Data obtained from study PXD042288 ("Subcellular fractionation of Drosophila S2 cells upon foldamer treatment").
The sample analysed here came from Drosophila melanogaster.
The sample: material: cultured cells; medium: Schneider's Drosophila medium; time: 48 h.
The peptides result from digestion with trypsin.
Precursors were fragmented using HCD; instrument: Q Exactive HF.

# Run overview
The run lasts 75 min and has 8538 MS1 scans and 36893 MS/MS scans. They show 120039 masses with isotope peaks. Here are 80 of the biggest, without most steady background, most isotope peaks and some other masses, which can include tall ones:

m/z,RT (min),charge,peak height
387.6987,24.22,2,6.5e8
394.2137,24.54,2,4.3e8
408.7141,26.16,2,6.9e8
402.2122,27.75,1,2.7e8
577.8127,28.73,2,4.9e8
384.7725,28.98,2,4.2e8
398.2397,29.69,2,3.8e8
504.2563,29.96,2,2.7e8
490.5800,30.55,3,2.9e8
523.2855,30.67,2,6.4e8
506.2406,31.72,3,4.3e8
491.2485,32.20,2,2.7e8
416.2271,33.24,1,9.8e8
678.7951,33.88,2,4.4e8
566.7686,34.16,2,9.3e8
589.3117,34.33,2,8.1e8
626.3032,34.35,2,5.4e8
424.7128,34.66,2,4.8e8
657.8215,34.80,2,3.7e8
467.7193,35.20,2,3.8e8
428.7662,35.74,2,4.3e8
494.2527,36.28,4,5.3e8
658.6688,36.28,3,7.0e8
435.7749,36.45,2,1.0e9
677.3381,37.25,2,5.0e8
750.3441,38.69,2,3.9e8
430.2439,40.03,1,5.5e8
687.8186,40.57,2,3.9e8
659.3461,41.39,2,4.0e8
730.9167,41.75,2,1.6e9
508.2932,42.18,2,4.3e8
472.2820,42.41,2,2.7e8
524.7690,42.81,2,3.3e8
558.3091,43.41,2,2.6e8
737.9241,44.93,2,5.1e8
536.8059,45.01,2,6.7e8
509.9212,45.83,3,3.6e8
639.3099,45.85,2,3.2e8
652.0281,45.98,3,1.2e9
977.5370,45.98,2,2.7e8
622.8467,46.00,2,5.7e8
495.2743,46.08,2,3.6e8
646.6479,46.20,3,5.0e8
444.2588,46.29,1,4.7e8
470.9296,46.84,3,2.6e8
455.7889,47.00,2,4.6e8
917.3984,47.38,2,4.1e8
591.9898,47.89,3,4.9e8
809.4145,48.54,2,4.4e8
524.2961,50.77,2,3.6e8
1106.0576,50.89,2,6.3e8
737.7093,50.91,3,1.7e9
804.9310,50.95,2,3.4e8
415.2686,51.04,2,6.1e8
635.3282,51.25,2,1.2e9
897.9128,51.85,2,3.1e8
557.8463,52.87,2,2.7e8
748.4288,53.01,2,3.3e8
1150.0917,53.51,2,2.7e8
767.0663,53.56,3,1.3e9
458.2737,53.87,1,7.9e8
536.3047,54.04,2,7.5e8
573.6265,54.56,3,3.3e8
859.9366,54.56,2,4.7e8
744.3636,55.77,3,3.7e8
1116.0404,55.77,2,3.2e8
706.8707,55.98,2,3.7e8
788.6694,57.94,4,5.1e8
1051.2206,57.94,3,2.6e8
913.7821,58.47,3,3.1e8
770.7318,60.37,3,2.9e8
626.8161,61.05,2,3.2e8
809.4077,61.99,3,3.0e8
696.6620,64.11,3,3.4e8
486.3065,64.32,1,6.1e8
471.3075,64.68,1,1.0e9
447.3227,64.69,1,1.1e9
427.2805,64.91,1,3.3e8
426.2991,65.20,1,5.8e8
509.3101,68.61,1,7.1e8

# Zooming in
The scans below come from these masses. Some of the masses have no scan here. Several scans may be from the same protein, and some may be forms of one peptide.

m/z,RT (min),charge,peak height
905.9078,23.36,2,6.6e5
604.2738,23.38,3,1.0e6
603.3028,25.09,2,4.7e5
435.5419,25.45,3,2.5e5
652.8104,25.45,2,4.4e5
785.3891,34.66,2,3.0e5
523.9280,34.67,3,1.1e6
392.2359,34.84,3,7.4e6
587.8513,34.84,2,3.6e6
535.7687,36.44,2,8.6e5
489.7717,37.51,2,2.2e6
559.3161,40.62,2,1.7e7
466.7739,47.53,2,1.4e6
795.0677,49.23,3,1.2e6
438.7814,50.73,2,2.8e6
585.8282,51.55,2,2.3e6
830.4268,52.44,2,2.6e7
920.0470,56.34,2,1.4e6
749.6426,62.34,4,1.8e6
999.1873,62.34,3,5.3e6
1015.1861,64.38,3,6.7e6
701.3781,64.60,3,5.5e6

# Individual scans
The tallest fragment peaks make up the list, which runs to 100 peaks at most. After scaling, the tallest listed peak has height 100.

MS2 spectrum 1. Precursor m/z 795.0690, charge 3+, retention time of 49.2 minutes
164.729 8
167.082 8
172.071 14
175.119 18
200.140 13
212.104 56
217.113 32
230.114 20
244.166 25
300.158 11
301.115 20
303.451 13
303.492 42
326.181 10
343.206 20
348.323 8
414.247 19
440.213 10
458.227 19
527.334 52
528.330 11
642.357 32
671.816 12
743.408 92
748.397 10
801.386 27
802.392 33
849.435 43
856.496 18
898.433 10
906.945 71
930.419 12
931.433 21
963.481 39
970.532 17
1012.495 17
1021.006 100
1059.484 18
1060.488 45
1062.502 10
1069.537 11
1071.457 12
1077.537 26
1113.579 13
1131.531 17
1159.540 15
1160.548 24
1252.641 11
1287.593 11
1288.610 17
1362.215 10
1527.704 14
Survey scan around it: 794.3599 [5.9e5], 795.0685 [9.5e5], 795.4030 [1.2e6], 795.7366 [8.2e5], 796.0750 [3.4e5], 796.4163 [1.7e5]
Annotation:
- y1, 175.12
- y3, 343.21
- y4, 414.25
- y5, 527.33
- y6, 642.36
- y7, 743.41
- y8, 856.50
- y9, 970.53
- y13, 1252.64
- y15^2, 748.40
- y17^2, 849.44
- y18^2, 906.95
- y19^2, 963.48
- y21^2, 1077.54
- b3, 230.11
- b5, 458.23
- b11, 1131.53
- b14^2, 671.82
- b16, 1527.70
- b21^2, 1021.01
- b22^2, 1069.54
- y3-17, 326.18
- y18-17^2, 898.43
- b3-18, 212.10
- b5-18, 440.21
- b21-17^2, 1012.50
- internal-ALD, 300.16
Leading candidate: ASALDLDSDRSPGGANITDLAPAR
Probability: 0.99
Protein: 26S proteasome non-ATPase regulatory subunit 9 (CG9588, Q9VFS8)

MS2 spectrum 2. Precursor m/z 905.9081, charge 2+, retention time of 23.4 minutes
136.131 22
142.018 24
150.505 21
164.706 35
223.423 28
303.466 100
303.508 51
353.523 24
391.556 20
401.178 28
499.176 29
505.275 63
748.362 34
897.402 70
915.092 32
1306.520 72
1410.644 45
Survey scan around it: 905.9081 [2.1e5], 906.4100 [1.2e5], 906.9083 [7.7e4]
Annotation:
- y4, 505.28
- y7, 748.36
- y13, 1410.64
- b3, 401.18
- prec-17^2, 897.40
Leading candidate: REDTTTETEAGDQTTR
Probability: 0.60
Competing matches: another sequence or form - 0.40
Protein: LD37206p (Dmel\CG6144, Q9VKU5), if the peptide is right

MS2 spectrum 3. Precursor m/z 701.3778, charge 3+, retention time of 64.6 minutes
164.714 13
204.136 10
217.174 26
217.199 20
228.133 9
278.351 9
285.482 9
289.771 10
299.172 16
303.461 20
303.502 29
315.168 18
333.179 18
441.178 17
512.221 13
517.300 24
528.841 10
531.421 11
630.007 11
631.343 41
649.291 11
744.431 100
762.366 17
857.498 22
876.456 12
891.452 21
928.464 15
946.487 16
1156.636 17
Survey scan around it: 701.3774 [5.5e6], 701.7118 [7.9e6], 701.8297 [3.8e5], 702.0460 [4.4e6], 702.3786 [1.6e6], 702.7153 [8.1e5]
Annotation:
- y2, 204.14
- y3, 333.18
- y5, 517.30
- y6, 631.34
- y7, 744.43
- y8, 857.50
- y11, 1156.64
- b6, 649.29
- b7, 762.37
- b9, 946.49
- y3-18, 315.17
- b9-18, 928.46
- internal-NI, 228.13
- internal-LNA, 299.17
Leading candidate: TTIEM[Oxidation]GLLAANNILNAIEGK
Probability: 0.90
Protein: Glyoxylate reductase/hydroxypyruvate reductase (CCG31673, Q9VII9)

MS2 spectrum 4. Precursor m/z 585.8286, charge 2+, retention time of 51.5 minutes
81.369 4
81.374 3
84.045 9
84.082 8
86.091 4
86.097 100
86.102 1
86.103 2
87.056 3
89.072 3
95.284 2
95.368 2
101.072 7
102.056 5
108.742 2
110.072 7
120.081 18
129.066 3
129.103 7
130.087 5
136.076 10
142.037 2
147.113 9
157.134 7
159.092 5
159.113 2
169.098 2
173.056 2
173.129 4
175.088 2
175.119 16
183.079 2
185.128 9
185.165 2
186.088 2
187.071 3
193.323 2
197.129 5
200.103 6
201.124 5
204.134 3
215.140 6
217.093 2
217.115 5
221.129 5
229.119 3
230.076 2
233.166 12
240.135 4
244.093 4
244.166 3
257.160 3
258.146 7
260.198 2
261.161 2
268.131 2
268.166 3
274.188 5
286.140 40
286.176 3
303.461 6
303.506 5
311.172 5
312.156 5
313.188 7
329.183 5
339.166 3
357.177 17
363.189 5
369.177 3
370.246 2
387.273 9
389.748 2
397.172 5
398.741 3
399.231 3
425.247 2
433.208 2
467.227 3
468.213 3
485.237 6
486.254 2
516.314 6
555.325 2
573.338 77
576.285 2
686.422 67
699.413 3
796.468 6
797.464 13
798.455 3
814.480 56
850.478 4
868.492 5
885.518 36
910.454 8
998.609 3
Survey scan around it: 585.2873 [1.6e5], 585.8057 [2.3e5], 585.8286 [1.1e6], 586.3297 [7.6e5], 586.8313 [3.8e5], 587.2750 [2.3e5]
Annotation:
- y1, 175.12
- y2, 274.19
- y3, 387.27
- y4, 516.31
- y5, 573.34
- y6, 686.42
- y7, 814.48
- y8, 885.52
- y9, 998.61
- b2, 173.06
- b3, 286.14
- b4, 357.18
- b5, 485.24
- y2-17, 257.16
- y3-17, 370.25
- y5-18, 555.33
- y7-18, 796.47
- y7-18^2, 398.74
- y7-17^2, 399.23
- y8-17, 868.49
- b3-18, 268.13
- b4-18, 339.17
- b5-18, 467.23
- b5-17, 468.21
- a3, 258.15
- a4, 329.18
- internal-LA-28, 157.13
- internal-LA, 185.13
- internal-GE, 187.07
- internal-AQ, 200.10
- internal-DL-28, 201.12
- internal-DL, 229.12
- internal-LAQ, 313.19
- immonium E-18, 84.05
- immonium L/I, 86.10
- immonium Q, 101.07
- immonium E, 102.06
Leading candidate: GDLAQIGELVR
Probability: 0.99
Protein: 26S proteasome non-ATPase regulatory subunit 9 (CG9588, Q9VFS8)

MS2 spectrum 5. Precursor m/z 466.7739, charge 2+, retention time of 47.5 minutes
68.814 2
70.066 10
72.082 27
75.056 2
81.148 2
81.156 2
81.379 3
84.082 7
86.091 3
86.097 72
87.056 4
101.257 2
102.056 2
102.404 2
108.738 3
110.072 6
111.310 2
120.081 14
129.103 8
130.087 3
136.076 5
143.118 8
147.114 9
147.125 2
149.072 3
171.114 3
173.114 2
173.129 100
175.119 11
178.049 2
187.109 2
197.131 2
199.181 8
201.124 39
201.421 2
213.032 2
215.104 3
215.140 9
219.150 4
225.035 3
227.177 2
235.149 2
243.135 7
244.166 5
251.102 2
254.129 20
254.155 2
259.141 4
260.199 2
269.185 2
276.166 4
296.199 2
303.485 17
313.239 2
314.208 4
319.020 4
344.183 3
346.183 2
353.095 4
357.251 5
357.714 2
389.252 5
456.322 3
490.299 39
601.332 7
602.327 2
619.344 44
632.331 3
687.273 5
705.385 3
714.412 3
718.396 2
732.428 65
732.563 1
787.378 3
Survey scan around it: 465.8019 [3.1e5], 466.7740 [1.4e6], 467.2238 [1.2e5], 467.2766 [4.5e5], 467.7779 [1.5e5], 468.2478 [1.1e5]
Annotation:
- y1, 175.12
- y2, 276.17
- y3, 389.25
- y4, 490.30
- y5, 619.34
- y6, 732.43
- b2, 201.12
- b3, 314.21
- y2-17, 259.14
- y5-18, 601.33
- y6-18, 714.41
- y6-18^2, 357.71
- b3-18, 296.20
- a2, 173.13
- internal-TL-18, 197.13
- internal-LL-28, 199.18
- internal-TL, 215.14
- internal-LL, 227.18
- internal-LE, 243.14
- internal-LET, 344.18
- immonium L/I, 86.10
- immonium E, 102.06
Leading candidate: SLLETLTR
Probability: 0.99
Protein: Uncharacterized protein, isoform D (CG14308, Q9VE69)

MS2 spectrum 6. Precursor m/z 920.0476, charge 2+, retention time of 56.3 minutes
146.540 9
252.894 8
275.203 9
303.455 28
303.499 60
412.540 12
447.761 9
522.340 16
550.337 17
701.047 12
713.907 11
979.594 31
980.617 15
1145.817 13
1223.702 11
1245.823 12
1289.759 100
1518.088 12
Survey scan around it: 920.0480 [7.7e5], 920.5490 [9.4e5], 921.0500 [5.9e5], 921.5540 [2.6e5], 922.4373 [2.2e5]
Annotation:
- y9, 979.59
- y12, 1289.76
- y13^2, 713.91
- b5, 550.34
- a5, 522.34
Leading candidate: VLISHPNVPAPALELLR
Probability: 0.60
Competing matches: another sequence or form - 0.40
Protein: Glyoxylate reductase/hydroxypyruvate reductase (CCG31673, Q9VII9), if the peptide is right

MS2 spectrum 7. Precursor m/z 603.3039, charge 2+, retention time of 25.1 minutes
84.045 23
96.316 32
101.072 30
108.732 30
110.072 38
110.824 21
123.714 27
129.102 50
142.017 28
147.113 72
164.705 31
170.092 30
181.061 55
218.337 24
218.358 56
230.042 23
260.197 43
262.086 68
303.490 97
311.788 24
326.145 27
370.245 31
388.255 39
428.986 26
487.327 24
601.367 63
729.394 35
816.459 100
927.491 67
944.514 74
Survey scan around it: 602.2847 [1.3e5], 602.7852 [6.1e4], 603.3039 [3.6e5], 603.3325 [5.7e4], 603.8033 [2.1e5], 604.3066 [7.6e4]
Annotation:
- y1, 147.11
- y2, 260.20
- y3, 388.26
- y4, 487.33
- y5, 601.37
- y7, 816.46
- y8, 944.51
- b2, 262.09
- y1-18, 129.10
- y3-18, 370.25
- y8-17, 927.49
- b3-64, 326.15
- immonium Q-17, 84.05
- immonium Q, 101.07
Leading candidate: NM[Oxidation]QSQNVQLK
Probability: 0.99
Protein: 26S proteasome non-ATPase regulatory subunit 9 (CG9588, Q9VFS8)

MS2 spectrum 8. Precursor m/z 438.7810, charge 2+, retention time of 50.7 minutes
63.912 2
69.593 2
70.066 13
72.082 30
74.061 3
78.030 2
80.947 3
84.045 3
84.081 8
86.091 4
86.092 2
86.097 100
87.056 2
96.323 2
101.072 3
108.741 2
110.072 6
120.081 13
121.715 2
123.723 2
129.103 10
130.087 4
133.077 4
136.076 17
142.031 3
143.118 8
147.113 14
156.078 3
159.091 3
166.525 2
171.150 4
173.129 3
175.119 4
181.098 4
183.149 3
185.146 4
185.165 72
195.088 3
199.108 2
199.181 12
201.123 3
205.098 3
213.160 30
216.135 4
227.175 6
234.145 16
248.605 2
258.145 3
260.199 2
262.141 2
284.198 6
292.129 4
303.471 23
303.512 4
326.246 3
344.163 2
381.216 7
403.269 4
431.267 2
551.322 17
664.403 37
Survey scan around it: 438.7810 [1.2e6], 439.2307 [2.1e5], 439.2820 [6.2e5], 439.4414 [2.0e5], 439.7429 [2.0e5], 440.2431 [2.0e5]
Annotation:
- y1, 147.11
- y2, 234.15
- y3, 381.22
- y5, 551.32
- y6, 664.40
- b2, 213.16
- b3, 326.25
- y1-18, 129.10
- y1-17, 130.09
- y2-18, 216.14
- a2, 185.17
- internal-LI-28, 199.18
- internal-GF, 205.10
- internal-LI, 227.18
- internal-LIG, 284.20
- internal-GFS, 292.13
- internal-LIGF, 431.27
- immonium V, 72.08
- immonium K-17, 84.08
- immonium L/I, 86.10
- immonium F, 120.08
Leading candidate: LVLIGFSK
Probability: 0.95
Protein: Uncharacterized protein, isoform D (CG14308, Q9VE69)

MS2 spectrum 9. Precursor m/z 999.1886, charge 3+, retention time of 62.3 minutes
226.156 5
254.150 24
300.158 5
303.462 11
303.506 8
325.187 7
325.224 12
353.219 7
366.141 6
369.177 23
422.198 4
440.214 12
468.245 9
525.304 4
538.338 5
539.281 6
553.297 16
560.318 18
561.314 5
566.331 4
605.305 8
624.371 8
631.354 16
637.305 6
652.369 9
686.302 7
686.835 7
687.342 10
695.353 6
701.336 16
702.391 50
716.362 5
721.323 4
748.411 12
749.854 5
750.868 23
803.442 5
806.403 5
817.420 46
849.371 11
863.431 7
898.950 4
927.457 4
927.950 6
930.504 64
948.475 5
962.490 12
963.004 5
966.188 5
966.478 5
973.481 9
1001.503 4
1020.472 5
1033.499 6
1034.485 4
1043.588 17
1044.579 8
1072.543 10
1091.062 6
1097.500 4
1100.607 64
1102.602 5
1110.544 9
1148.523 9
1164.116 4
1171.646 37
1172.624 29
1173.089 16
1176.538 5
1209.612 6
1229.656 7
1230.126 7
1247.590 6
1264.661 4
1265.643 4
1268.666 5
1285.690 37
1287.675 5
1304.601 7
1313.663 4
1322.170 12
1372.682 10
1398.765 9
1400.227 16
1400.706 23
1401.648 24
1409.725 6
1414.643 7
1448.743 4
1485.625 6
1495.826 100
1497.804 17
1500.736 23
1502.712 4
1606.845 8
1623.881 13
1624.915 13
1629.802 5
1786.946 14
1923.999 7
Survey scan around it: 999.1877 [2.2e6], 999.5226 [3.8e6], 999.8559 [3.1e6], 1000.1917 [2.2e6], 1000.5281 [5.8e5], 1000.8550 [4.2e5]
Annotation:
- y5, 560.32
- y6, 631.35
- y7, 702.39
- y8, 817.42
- y9, 930.50
- y10, 1043.59
- y11, 1100.61
- y12, 1171.65
- y13, 1285.69
- y14, 1398.77
- y15, 1495.83
- y15^2, 748.41
- y16, 1623.88
- y17, 1786.95
- y18, 1924.00
- y20^2, 1091.06
- y23^2, 1264.66
- y24^2, 1322.17
- y26^2, 1400.23
- y27^2, 1448.74
- b3, 254.15
- b4, 353.22
- b5, 468.25
- b6, 539.28
- b7, 652.37
- b9, 1001.50
- b10, 1072.54
- b11, 1209.61
- b11^2, 605.31
- b12, 1372.68
- b12^2, 686.84
- b13, 1500.74
- b13^2, 750.87
- b17^2, 948.48
- y13-17, 1268.67
- y16-17, 1606.85
- y16-18^2, 803.44
- y24-17^2, 1313.66
- a3, 226.16
- a4, 325.22
- a7, 624.37
- internal-DAI, 300.16
- internal-PLN, 325.19
- internal-PGVD, 369.18
- internal-PGVDA, 440.21
- internal-PGVDAI, 553.30
- internal-PLNAGI, 566.33
- b12^2 M+1, 687.34
Leading candidate: VPGVDAIYWAHYQPLNAGILDAAGSQLR
Probability: 0.99
Protein: Glyoxylate reductase/hydroxypyruvate reductase (CCG31673, Q9VII9)

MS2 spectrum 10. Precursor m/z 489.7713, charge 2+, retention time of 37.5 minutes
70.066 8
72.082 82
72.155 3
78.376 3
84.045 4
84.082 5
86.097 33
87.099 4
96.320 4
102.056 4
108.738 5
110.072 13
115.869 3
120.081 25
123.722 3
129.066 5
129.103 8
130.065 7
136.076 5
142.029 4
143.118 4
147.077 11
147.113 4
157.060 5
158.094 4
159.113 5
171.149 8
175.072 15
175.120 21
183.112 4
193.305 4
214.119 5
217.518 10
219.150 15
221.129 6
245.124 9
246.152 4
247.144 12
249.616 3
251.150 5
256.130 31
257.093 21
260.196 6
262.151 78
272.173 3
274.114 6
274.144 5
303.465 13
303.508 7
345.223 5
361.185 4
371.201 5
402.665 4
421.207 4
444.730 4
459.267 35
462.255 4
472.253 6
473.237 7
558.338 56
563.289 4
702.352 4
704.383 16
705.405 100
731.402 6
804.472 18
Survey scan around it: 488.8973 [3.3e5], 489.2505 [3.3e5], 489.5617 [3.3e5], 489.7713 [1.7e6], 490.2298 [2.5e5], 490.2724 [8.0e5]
Annotation:
- y1, 175.12
- y2, 246.15
- y3, 345.22
- y4, 459.27
- y5, 558.34
- y6, 705.41
- y7, 804.47
- b2, 175.07
- b3, 274.14
- b4, 421.21
- y1-17, 158.09
- b2-18, 157.06
- b3-18, 256.13
- a2, 147.08
- internal-VN, 214.12
- internal-VF-28, 219.15
- internal-VF, 247.14
- internal-FVN, 361.19
- immonium V, 72.08
- immonium F, 120.08
Leading candidate: SSVFVNVAR
Probability: 0.99
Protein: Glyoxylate reductase/hydroxypyruvate reductase (CCG31673, Q9VII9)

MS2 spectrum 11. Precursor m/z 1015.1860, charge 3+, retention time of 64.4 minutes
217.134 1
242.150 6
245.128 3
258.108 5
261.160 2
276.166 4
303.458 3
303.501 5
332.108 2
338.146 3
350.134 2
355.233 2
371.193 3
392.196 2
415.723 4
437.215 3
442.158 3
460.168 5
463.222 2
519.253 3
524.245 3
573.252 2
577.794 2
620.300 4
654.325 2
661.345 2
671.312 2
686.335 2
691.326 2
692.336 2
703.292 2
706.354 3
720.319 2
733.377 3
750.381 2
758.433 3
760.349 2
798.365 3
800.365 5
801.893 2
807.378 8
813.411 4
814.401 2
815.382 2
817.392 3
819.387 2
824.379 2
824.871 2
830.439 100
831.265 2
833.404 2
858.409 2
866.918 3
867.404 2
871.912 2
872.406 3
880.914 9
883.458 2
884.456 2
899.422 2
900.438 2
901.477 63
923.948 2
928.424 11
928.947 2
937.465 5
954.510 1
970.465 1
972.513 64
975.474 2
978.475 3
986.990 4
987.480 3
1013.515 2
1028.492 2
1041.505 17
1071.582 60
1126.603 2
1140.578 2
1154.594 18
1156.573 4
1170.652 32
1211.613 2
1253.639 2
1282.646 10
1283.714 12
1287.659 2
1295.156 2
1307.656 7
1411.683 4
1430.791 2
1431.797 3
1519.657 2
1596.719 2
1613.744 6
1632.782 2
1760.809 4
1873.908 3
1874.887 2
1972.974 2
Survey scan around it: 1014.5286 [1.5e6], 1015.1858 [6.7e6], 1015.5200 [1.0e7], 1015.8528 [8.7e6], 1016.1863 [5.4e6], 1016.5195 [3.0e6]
Annotation:
- y2, 276.17
- y4, 519.25
- y5, 620.30
- y6, 733.38
- y7, 830.44
- y7^2, 415.72
- y8, 901.48
- y9, 972.51
- y10, 1071.58
- y11, 1170.65
- y12, 1283.71
- y13, 1430.79
- b3, 338.15
- b4, 437.22
- b5, 524.25
- b6, 671.31
- b7, 800.37
- b8, 928.42
- b9, 1041.51
- b10, 1154.59
- b10^2, 577.79
- b11, 1282.65
- b12, 1411.68
- b12^2, 706.35
- b14, 1613.74
- b14^2, 807.38
- b15, 1760.81
- b15^2, 880.91
- b16, 1873.91
- b16^2, 937.47
- b17, 1972.97
- b17^2, 986.99
- y7-17, 813.41
- y8-18, 883.46
- y8-17, 884.46
- y9-18, 954.51
- y23-18^2, 1295.16
- b14-17, 1596.72
- b14-18^2, 798.37
- b15-18^2, 871.91
- b15-17^2, 872.41
- b16-17^2, 928.95
- b17-17^2, 978.48
- internal-QL, 242.15
- internal-EQ, 258.11
- internal-FL, 261.16
- internal-ESD, 332.11
- internal-SDF, 350.13
- internal-QLL, 355.23
- internal-EQL, 371.19
- internal-QESD, 460.17
- internal-VSFE, 463.22
- y13 M+1, 1431.80
Leading candidate: AEHVSFEQLLQESDFLVVAAPLTNETR
Probability: 0.99
Protein: Glyoxylate reductase/hydroxypyruvate reductase (CCG31673, Q9VII9)

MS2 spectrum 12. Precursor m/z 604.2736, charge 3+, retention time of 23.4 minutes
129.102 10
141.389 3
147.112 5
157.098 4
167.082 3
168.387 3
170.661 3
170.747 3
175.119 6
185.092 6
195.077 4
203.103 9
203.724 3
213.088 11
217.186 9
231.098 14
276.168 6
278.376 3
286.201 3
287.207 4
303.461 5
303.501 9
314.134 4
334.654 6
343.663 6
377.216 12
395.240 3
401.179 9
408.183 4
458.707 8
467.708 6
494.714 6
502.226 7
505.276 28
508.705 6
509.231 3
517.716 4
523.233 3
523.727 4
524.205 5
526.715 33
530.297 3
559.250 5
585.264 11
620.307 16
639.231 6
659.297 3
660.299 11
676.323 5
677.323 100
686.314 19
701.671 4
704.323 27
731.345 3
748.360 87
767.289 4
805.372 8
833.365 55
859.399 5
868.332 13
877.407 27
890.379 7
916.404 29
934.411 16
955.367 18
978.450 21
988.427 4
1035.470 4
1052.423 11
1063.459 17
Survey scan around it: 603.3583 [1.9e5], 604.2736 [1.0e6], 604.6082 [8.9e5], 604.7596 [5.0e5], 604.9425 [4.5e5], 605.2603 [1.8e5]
Annotation:
- y1, 175.12
- y2, 276.17
- y3, 377.22
- y4, 505.28
- y5, 620.31
- y6, 677.32
- y7, 748.36
- y8, 877.41
- y9, 978.45
- b3, 401.18
- b4, 502.23
- b6, 704.32
- b7, 833.37
- b8, 934.41
- b8^2, 467.71
- b9, 1063.46
- y6-17, 660.30
- y8-18, 859.40
- b5-18, 585.26
- b6-18, 686.31
- b6-18^2, 343.66
- b7-18^2, 408.18
- b8-18, 916.40
- b8-18^2, 458.71
- b9-18^2, 523.23
- a6, 676.32
- a7, 805.37
- internal-TT-18, 185.09
- internal-TT, 203.10
- internal-TE-18, 213.09
- internal-TE, 231.10
Leading candidate: REDTTTETEAGDQTTR
Probability: 0.99
Protein: LD37206p (Dmel\CG6144, Q9VKU5)
Likely co-fragmented peptide: GVPSTQDDM[Oxidation]DK, 2+, precursor 604.76. Ions: y1 147.11, b2 157.10, y4 524.21, y5 639.23, y6 767.29, y7 868.33, y8 955.37, y9 1052.42

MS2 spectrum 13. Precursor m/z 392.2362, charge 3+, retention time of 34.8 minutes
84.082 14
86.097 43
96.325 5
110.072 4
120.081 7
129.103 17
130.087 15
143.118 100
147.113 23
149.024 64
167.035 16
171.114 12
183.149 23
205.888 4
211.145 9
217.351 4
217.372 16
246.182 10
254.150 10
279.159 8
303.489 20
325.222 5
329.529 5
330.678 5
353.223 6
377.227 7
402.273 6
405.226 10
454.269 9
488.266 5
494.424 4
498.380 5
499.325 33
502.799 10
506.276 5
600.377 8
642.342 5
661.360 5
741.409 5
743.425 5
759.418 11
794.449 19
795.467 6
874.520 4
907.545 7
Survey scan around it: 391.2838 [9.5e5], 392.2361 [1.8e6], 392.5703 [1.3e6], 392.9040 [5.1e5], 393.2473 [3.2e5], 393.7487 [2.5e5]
Annotation:
- y1, 147.11
- y2, 246.18
- y4, 402.27
- y5, 499.33
- y6, 600.38
- y8, 794.45
- y9, 907.55
- y9^2, 454.27
- y10^2, 502.80
- b2, 171.11
- y1-18, 129.10
- y1-17, 130.09
- a2, 143.12
- internal-IP-28, 183.15
- internal-IP, 211.15
- internal-PGV, 254.15
- internal-PLGH, 405.23
- internal-PLGHT, 506.28
- immonium K-17, 84.08
- immonium L/I, 86.10
- immonium H, 110.07
Leading candidate: GIPLGHTPGVVK
Probability: 0.99
Protein: Glyoxylate reductase/hydroxypyruvate reductase (CCG31673, Q9VII9)

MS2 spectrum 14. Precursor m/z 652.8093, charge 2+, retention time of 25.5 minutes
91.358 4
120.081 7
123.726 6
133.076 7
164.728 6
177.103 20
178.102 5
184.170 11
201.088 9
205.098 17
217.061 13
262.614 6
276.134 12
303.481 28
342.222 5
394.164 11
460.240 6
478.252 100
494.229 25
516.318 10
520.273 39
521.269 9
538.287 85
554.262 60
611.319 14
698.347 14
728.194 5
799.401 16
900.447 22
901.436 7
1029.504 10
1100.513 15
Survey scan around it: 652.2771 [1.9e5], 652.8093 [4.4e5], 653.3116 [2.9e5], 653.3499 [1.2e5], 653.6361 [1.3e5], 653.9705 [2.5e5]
Annotation:
- y5, 611.32
- y6, 698.35
- y7, 799.40
- y8, 900.45
- y9, 1029.50
- y10, 1100.51
- b2, 205.10
- b3, 276.13
- a2, 177.10
- immonium F, 120.08
Leading candidate: GFAETTSPTHEK
Probability: 0.99
Protein: Oxysterol-binding protein (CG1513-RA, D3DMG7)

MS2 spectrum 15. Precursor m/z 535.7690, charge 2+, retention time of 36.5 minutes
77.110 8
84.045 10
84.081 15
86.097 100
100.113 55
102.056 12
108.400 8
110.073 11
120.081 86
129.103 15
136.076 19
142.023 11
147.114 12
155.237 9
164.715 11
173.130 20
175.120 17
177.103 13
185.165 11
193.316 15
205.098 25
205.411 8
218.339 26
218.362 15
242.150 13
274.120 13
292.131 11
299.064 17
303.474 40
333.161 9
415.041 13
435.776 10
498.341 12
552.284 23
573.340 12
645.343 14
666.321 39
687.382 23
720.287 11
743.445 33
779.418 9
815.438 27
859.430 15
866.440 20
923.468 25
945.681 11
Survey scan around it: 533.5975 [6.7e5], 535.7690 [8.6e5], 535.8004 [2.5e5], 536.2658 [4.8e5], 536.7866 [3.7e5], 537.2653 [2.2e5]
Annotation:
- y1, 147.11
- y5, 552.28
- y6, 666.32
- y7, 779.42
- y8, 866.44
- y9, 923.47
- b2, 205.10
- b3, 292.13
- y1-18, 129.10
- b3-18, 274.12
- a2, 177.10
- immonium K-17, 84.08
- immonium L/I, 86.10
- immonium F, 120.08
Leading candidate: FGSINSGNFK
Probability: 0.99
Protein: 26S proteasome non-ATPase regulatory subunit 9 (CG9588, Q9VFS8)

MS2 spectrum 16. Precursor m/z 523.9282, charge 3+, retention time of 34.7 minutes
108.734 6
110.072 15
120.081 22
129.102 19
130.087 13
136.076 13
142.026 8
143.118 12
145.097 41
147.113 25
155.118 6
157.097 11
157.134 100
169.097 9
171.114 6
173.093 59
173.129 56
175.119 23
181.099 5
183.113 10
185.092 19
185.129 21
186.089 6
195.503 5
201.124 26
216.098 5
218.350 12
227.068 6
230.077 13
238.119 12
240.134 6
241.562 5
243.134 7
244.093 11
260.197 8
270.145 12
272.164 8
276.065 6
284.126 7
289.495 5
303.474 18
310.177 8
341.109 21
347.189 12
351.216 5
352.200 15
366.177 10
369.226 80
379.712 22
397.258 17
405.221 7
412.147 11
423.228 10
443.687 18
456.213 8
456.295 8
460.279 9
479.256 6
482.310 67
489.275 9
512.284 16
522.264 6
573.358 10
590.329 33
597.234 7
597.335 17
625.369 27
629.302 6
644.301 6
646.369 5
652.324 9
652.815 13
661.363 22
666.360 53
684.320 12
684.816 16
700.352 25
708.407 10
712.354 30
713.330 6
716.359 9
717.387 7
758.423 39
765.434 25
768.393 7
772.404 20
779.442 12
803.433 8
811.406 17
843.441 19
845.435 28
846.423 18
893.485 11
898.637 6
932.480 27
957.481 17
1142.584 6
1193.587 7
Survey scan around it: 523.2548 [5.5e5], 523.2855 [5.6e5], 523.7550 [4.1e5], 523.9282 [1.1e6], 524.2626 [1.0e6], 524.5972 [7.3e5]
Annotation:
- y1, 147.11
- y2, 260.20
- y3, 397.26
- y4, 512.28
- y5, 625.37
- y6, 772.40
- y7, 843.44
- y8, 957.48
- y11^2, 629.30
- b2, 185.13
- y1-18, 129.10
- y1-17, 130.09
- y6-64, 708.41
- y7-64, 779.44
- y8-64, 893.49
- y11-64, 1193.59
- y12-18^2, 684.32
- y12-17^2, 684.82
- a2, 157.13
- internal-LDH, 366.18
- immonium H, 110.07
Leading candidate: ALQDNANAM[Oxidation]LDHIK
Probability: 0.99
Protein: Oxysterol-binding protein (CG1513-RA, D3DMG7)

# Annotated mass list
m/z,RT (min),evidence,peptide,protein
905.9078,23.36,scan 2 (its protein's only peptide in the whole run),REDTTTETEAGDQTTR (uncertain),"LD37206p (Q9VKU5), if the peptide is right (rests on one peptide)"
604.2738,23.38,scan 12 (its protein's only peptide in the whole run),REDTTTETEAGDQTTR,LD37206p (Q9VKU5) (rests on one peptide)
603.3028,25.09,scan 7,NM[Oxidation]QSQNVQLK,CG9588
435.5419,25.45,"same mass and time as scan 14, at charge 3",GFAETTSPTHEK,Oxysterol-binding protein (D3DMG7)
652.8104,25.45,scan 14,GFAETTSPTHEK,Oxysterol-binding protein (D3DMG7)
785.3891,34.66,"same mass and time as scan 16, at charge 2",ALQDNANAM[Oxidation]LDHIK,Oxysterol-binding protein (D3DMG7)
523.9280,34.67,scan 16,ALQDNANAM[Oxidation]LDHIK,Oxysterol-binding protein (D3DMG7)
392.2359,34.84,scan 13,GIPLGHTPGVVK,Glyoxylate reductase/hydroxypyruvate reductase (Q9VII9)
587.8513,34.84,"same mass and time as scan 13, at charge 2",GIPLGHTPGVVK,Glyoxylate reductase/hydroxypyruvate reductase (Q9VII9)
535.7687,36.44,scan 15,FGSINSGNFK,CG9588
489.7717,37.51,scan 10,SSVFVNVAR,Glyoxylate reductase/hydroxypyruvate reductase (Q9VII9)
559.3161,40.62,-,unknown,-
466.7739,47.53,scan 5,SLLETLTR,"Uncharacterized protein, isoform D (Q9VE69)"
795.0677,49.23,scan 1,ASALDLDSDRSPGGANITDLAPAR,CG9588
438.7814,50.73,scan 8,LVLIGFSK,"Uncharacterized protein, isoform D (Q9VE69)"
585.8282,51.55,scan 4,GDLAQIGELVR,CG9588
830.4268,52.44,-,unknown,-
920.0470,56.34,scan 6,VLISHPNVPAPALELLR (uncertain),"Glyoxylate reductase/hydroxypyruvate reductase (Q9VII9), if the peptide is right"
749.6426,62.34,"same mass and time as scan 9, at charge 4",VPGVDAIYWAHYQPLNAGILDAAGSQLR,Glyoxylate reductase/hydroxypyruvate reductase (Q9VII9)
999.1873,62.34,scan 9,VPGVDAIYWAHYQPLNAGILDAAGSQLR,Glyoxylate reductase/hydroxypyruvate reductase (Q9VII9)
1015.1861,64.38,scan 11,AEHVSFEQLLQESDFLVVAAPLTNETR,Glyoxylate reductase/hydroxypyruvate reductase (Q9VII9)
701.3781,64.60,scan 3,TTIEM[Oxidation]GLLAANNILNAIEGK,Glyoxylate reductase/hydroxypyruvate reductase (Q9VII9)

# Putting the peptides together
- Scans 1, 4, 7 and 15: 4 peptides of 26S proteasome non-ATPase regulatory subunit 9 (CG9588, Q9VFS8). These scans cover residues 103-126 and 154-184 of its 220 residues.
- Scans 3, 9, 10, 11 and 13: 5 peptides of Glyoxylate reductase/hydroxypyruvate reductase (CCG31673, Q9VII9). These scans cover residues 49-76, 97-108, 196-222, 236-244 and 300-319 of its 326 residues. Scan 6 may belong here too.
- Scans 5 and 8: 2 peptides of Uncharacterized protein, isoform D (CG14308, Q9VE69). These scans cover residues 345-352 and 406-413 of its 663 residues.
- Scans 14 and 16: 2 peptides of Oxysterol-binding protein (CG1513-RA, D3DMG7). These scans cover residues 198-211 and 331-342 of its 784 residues.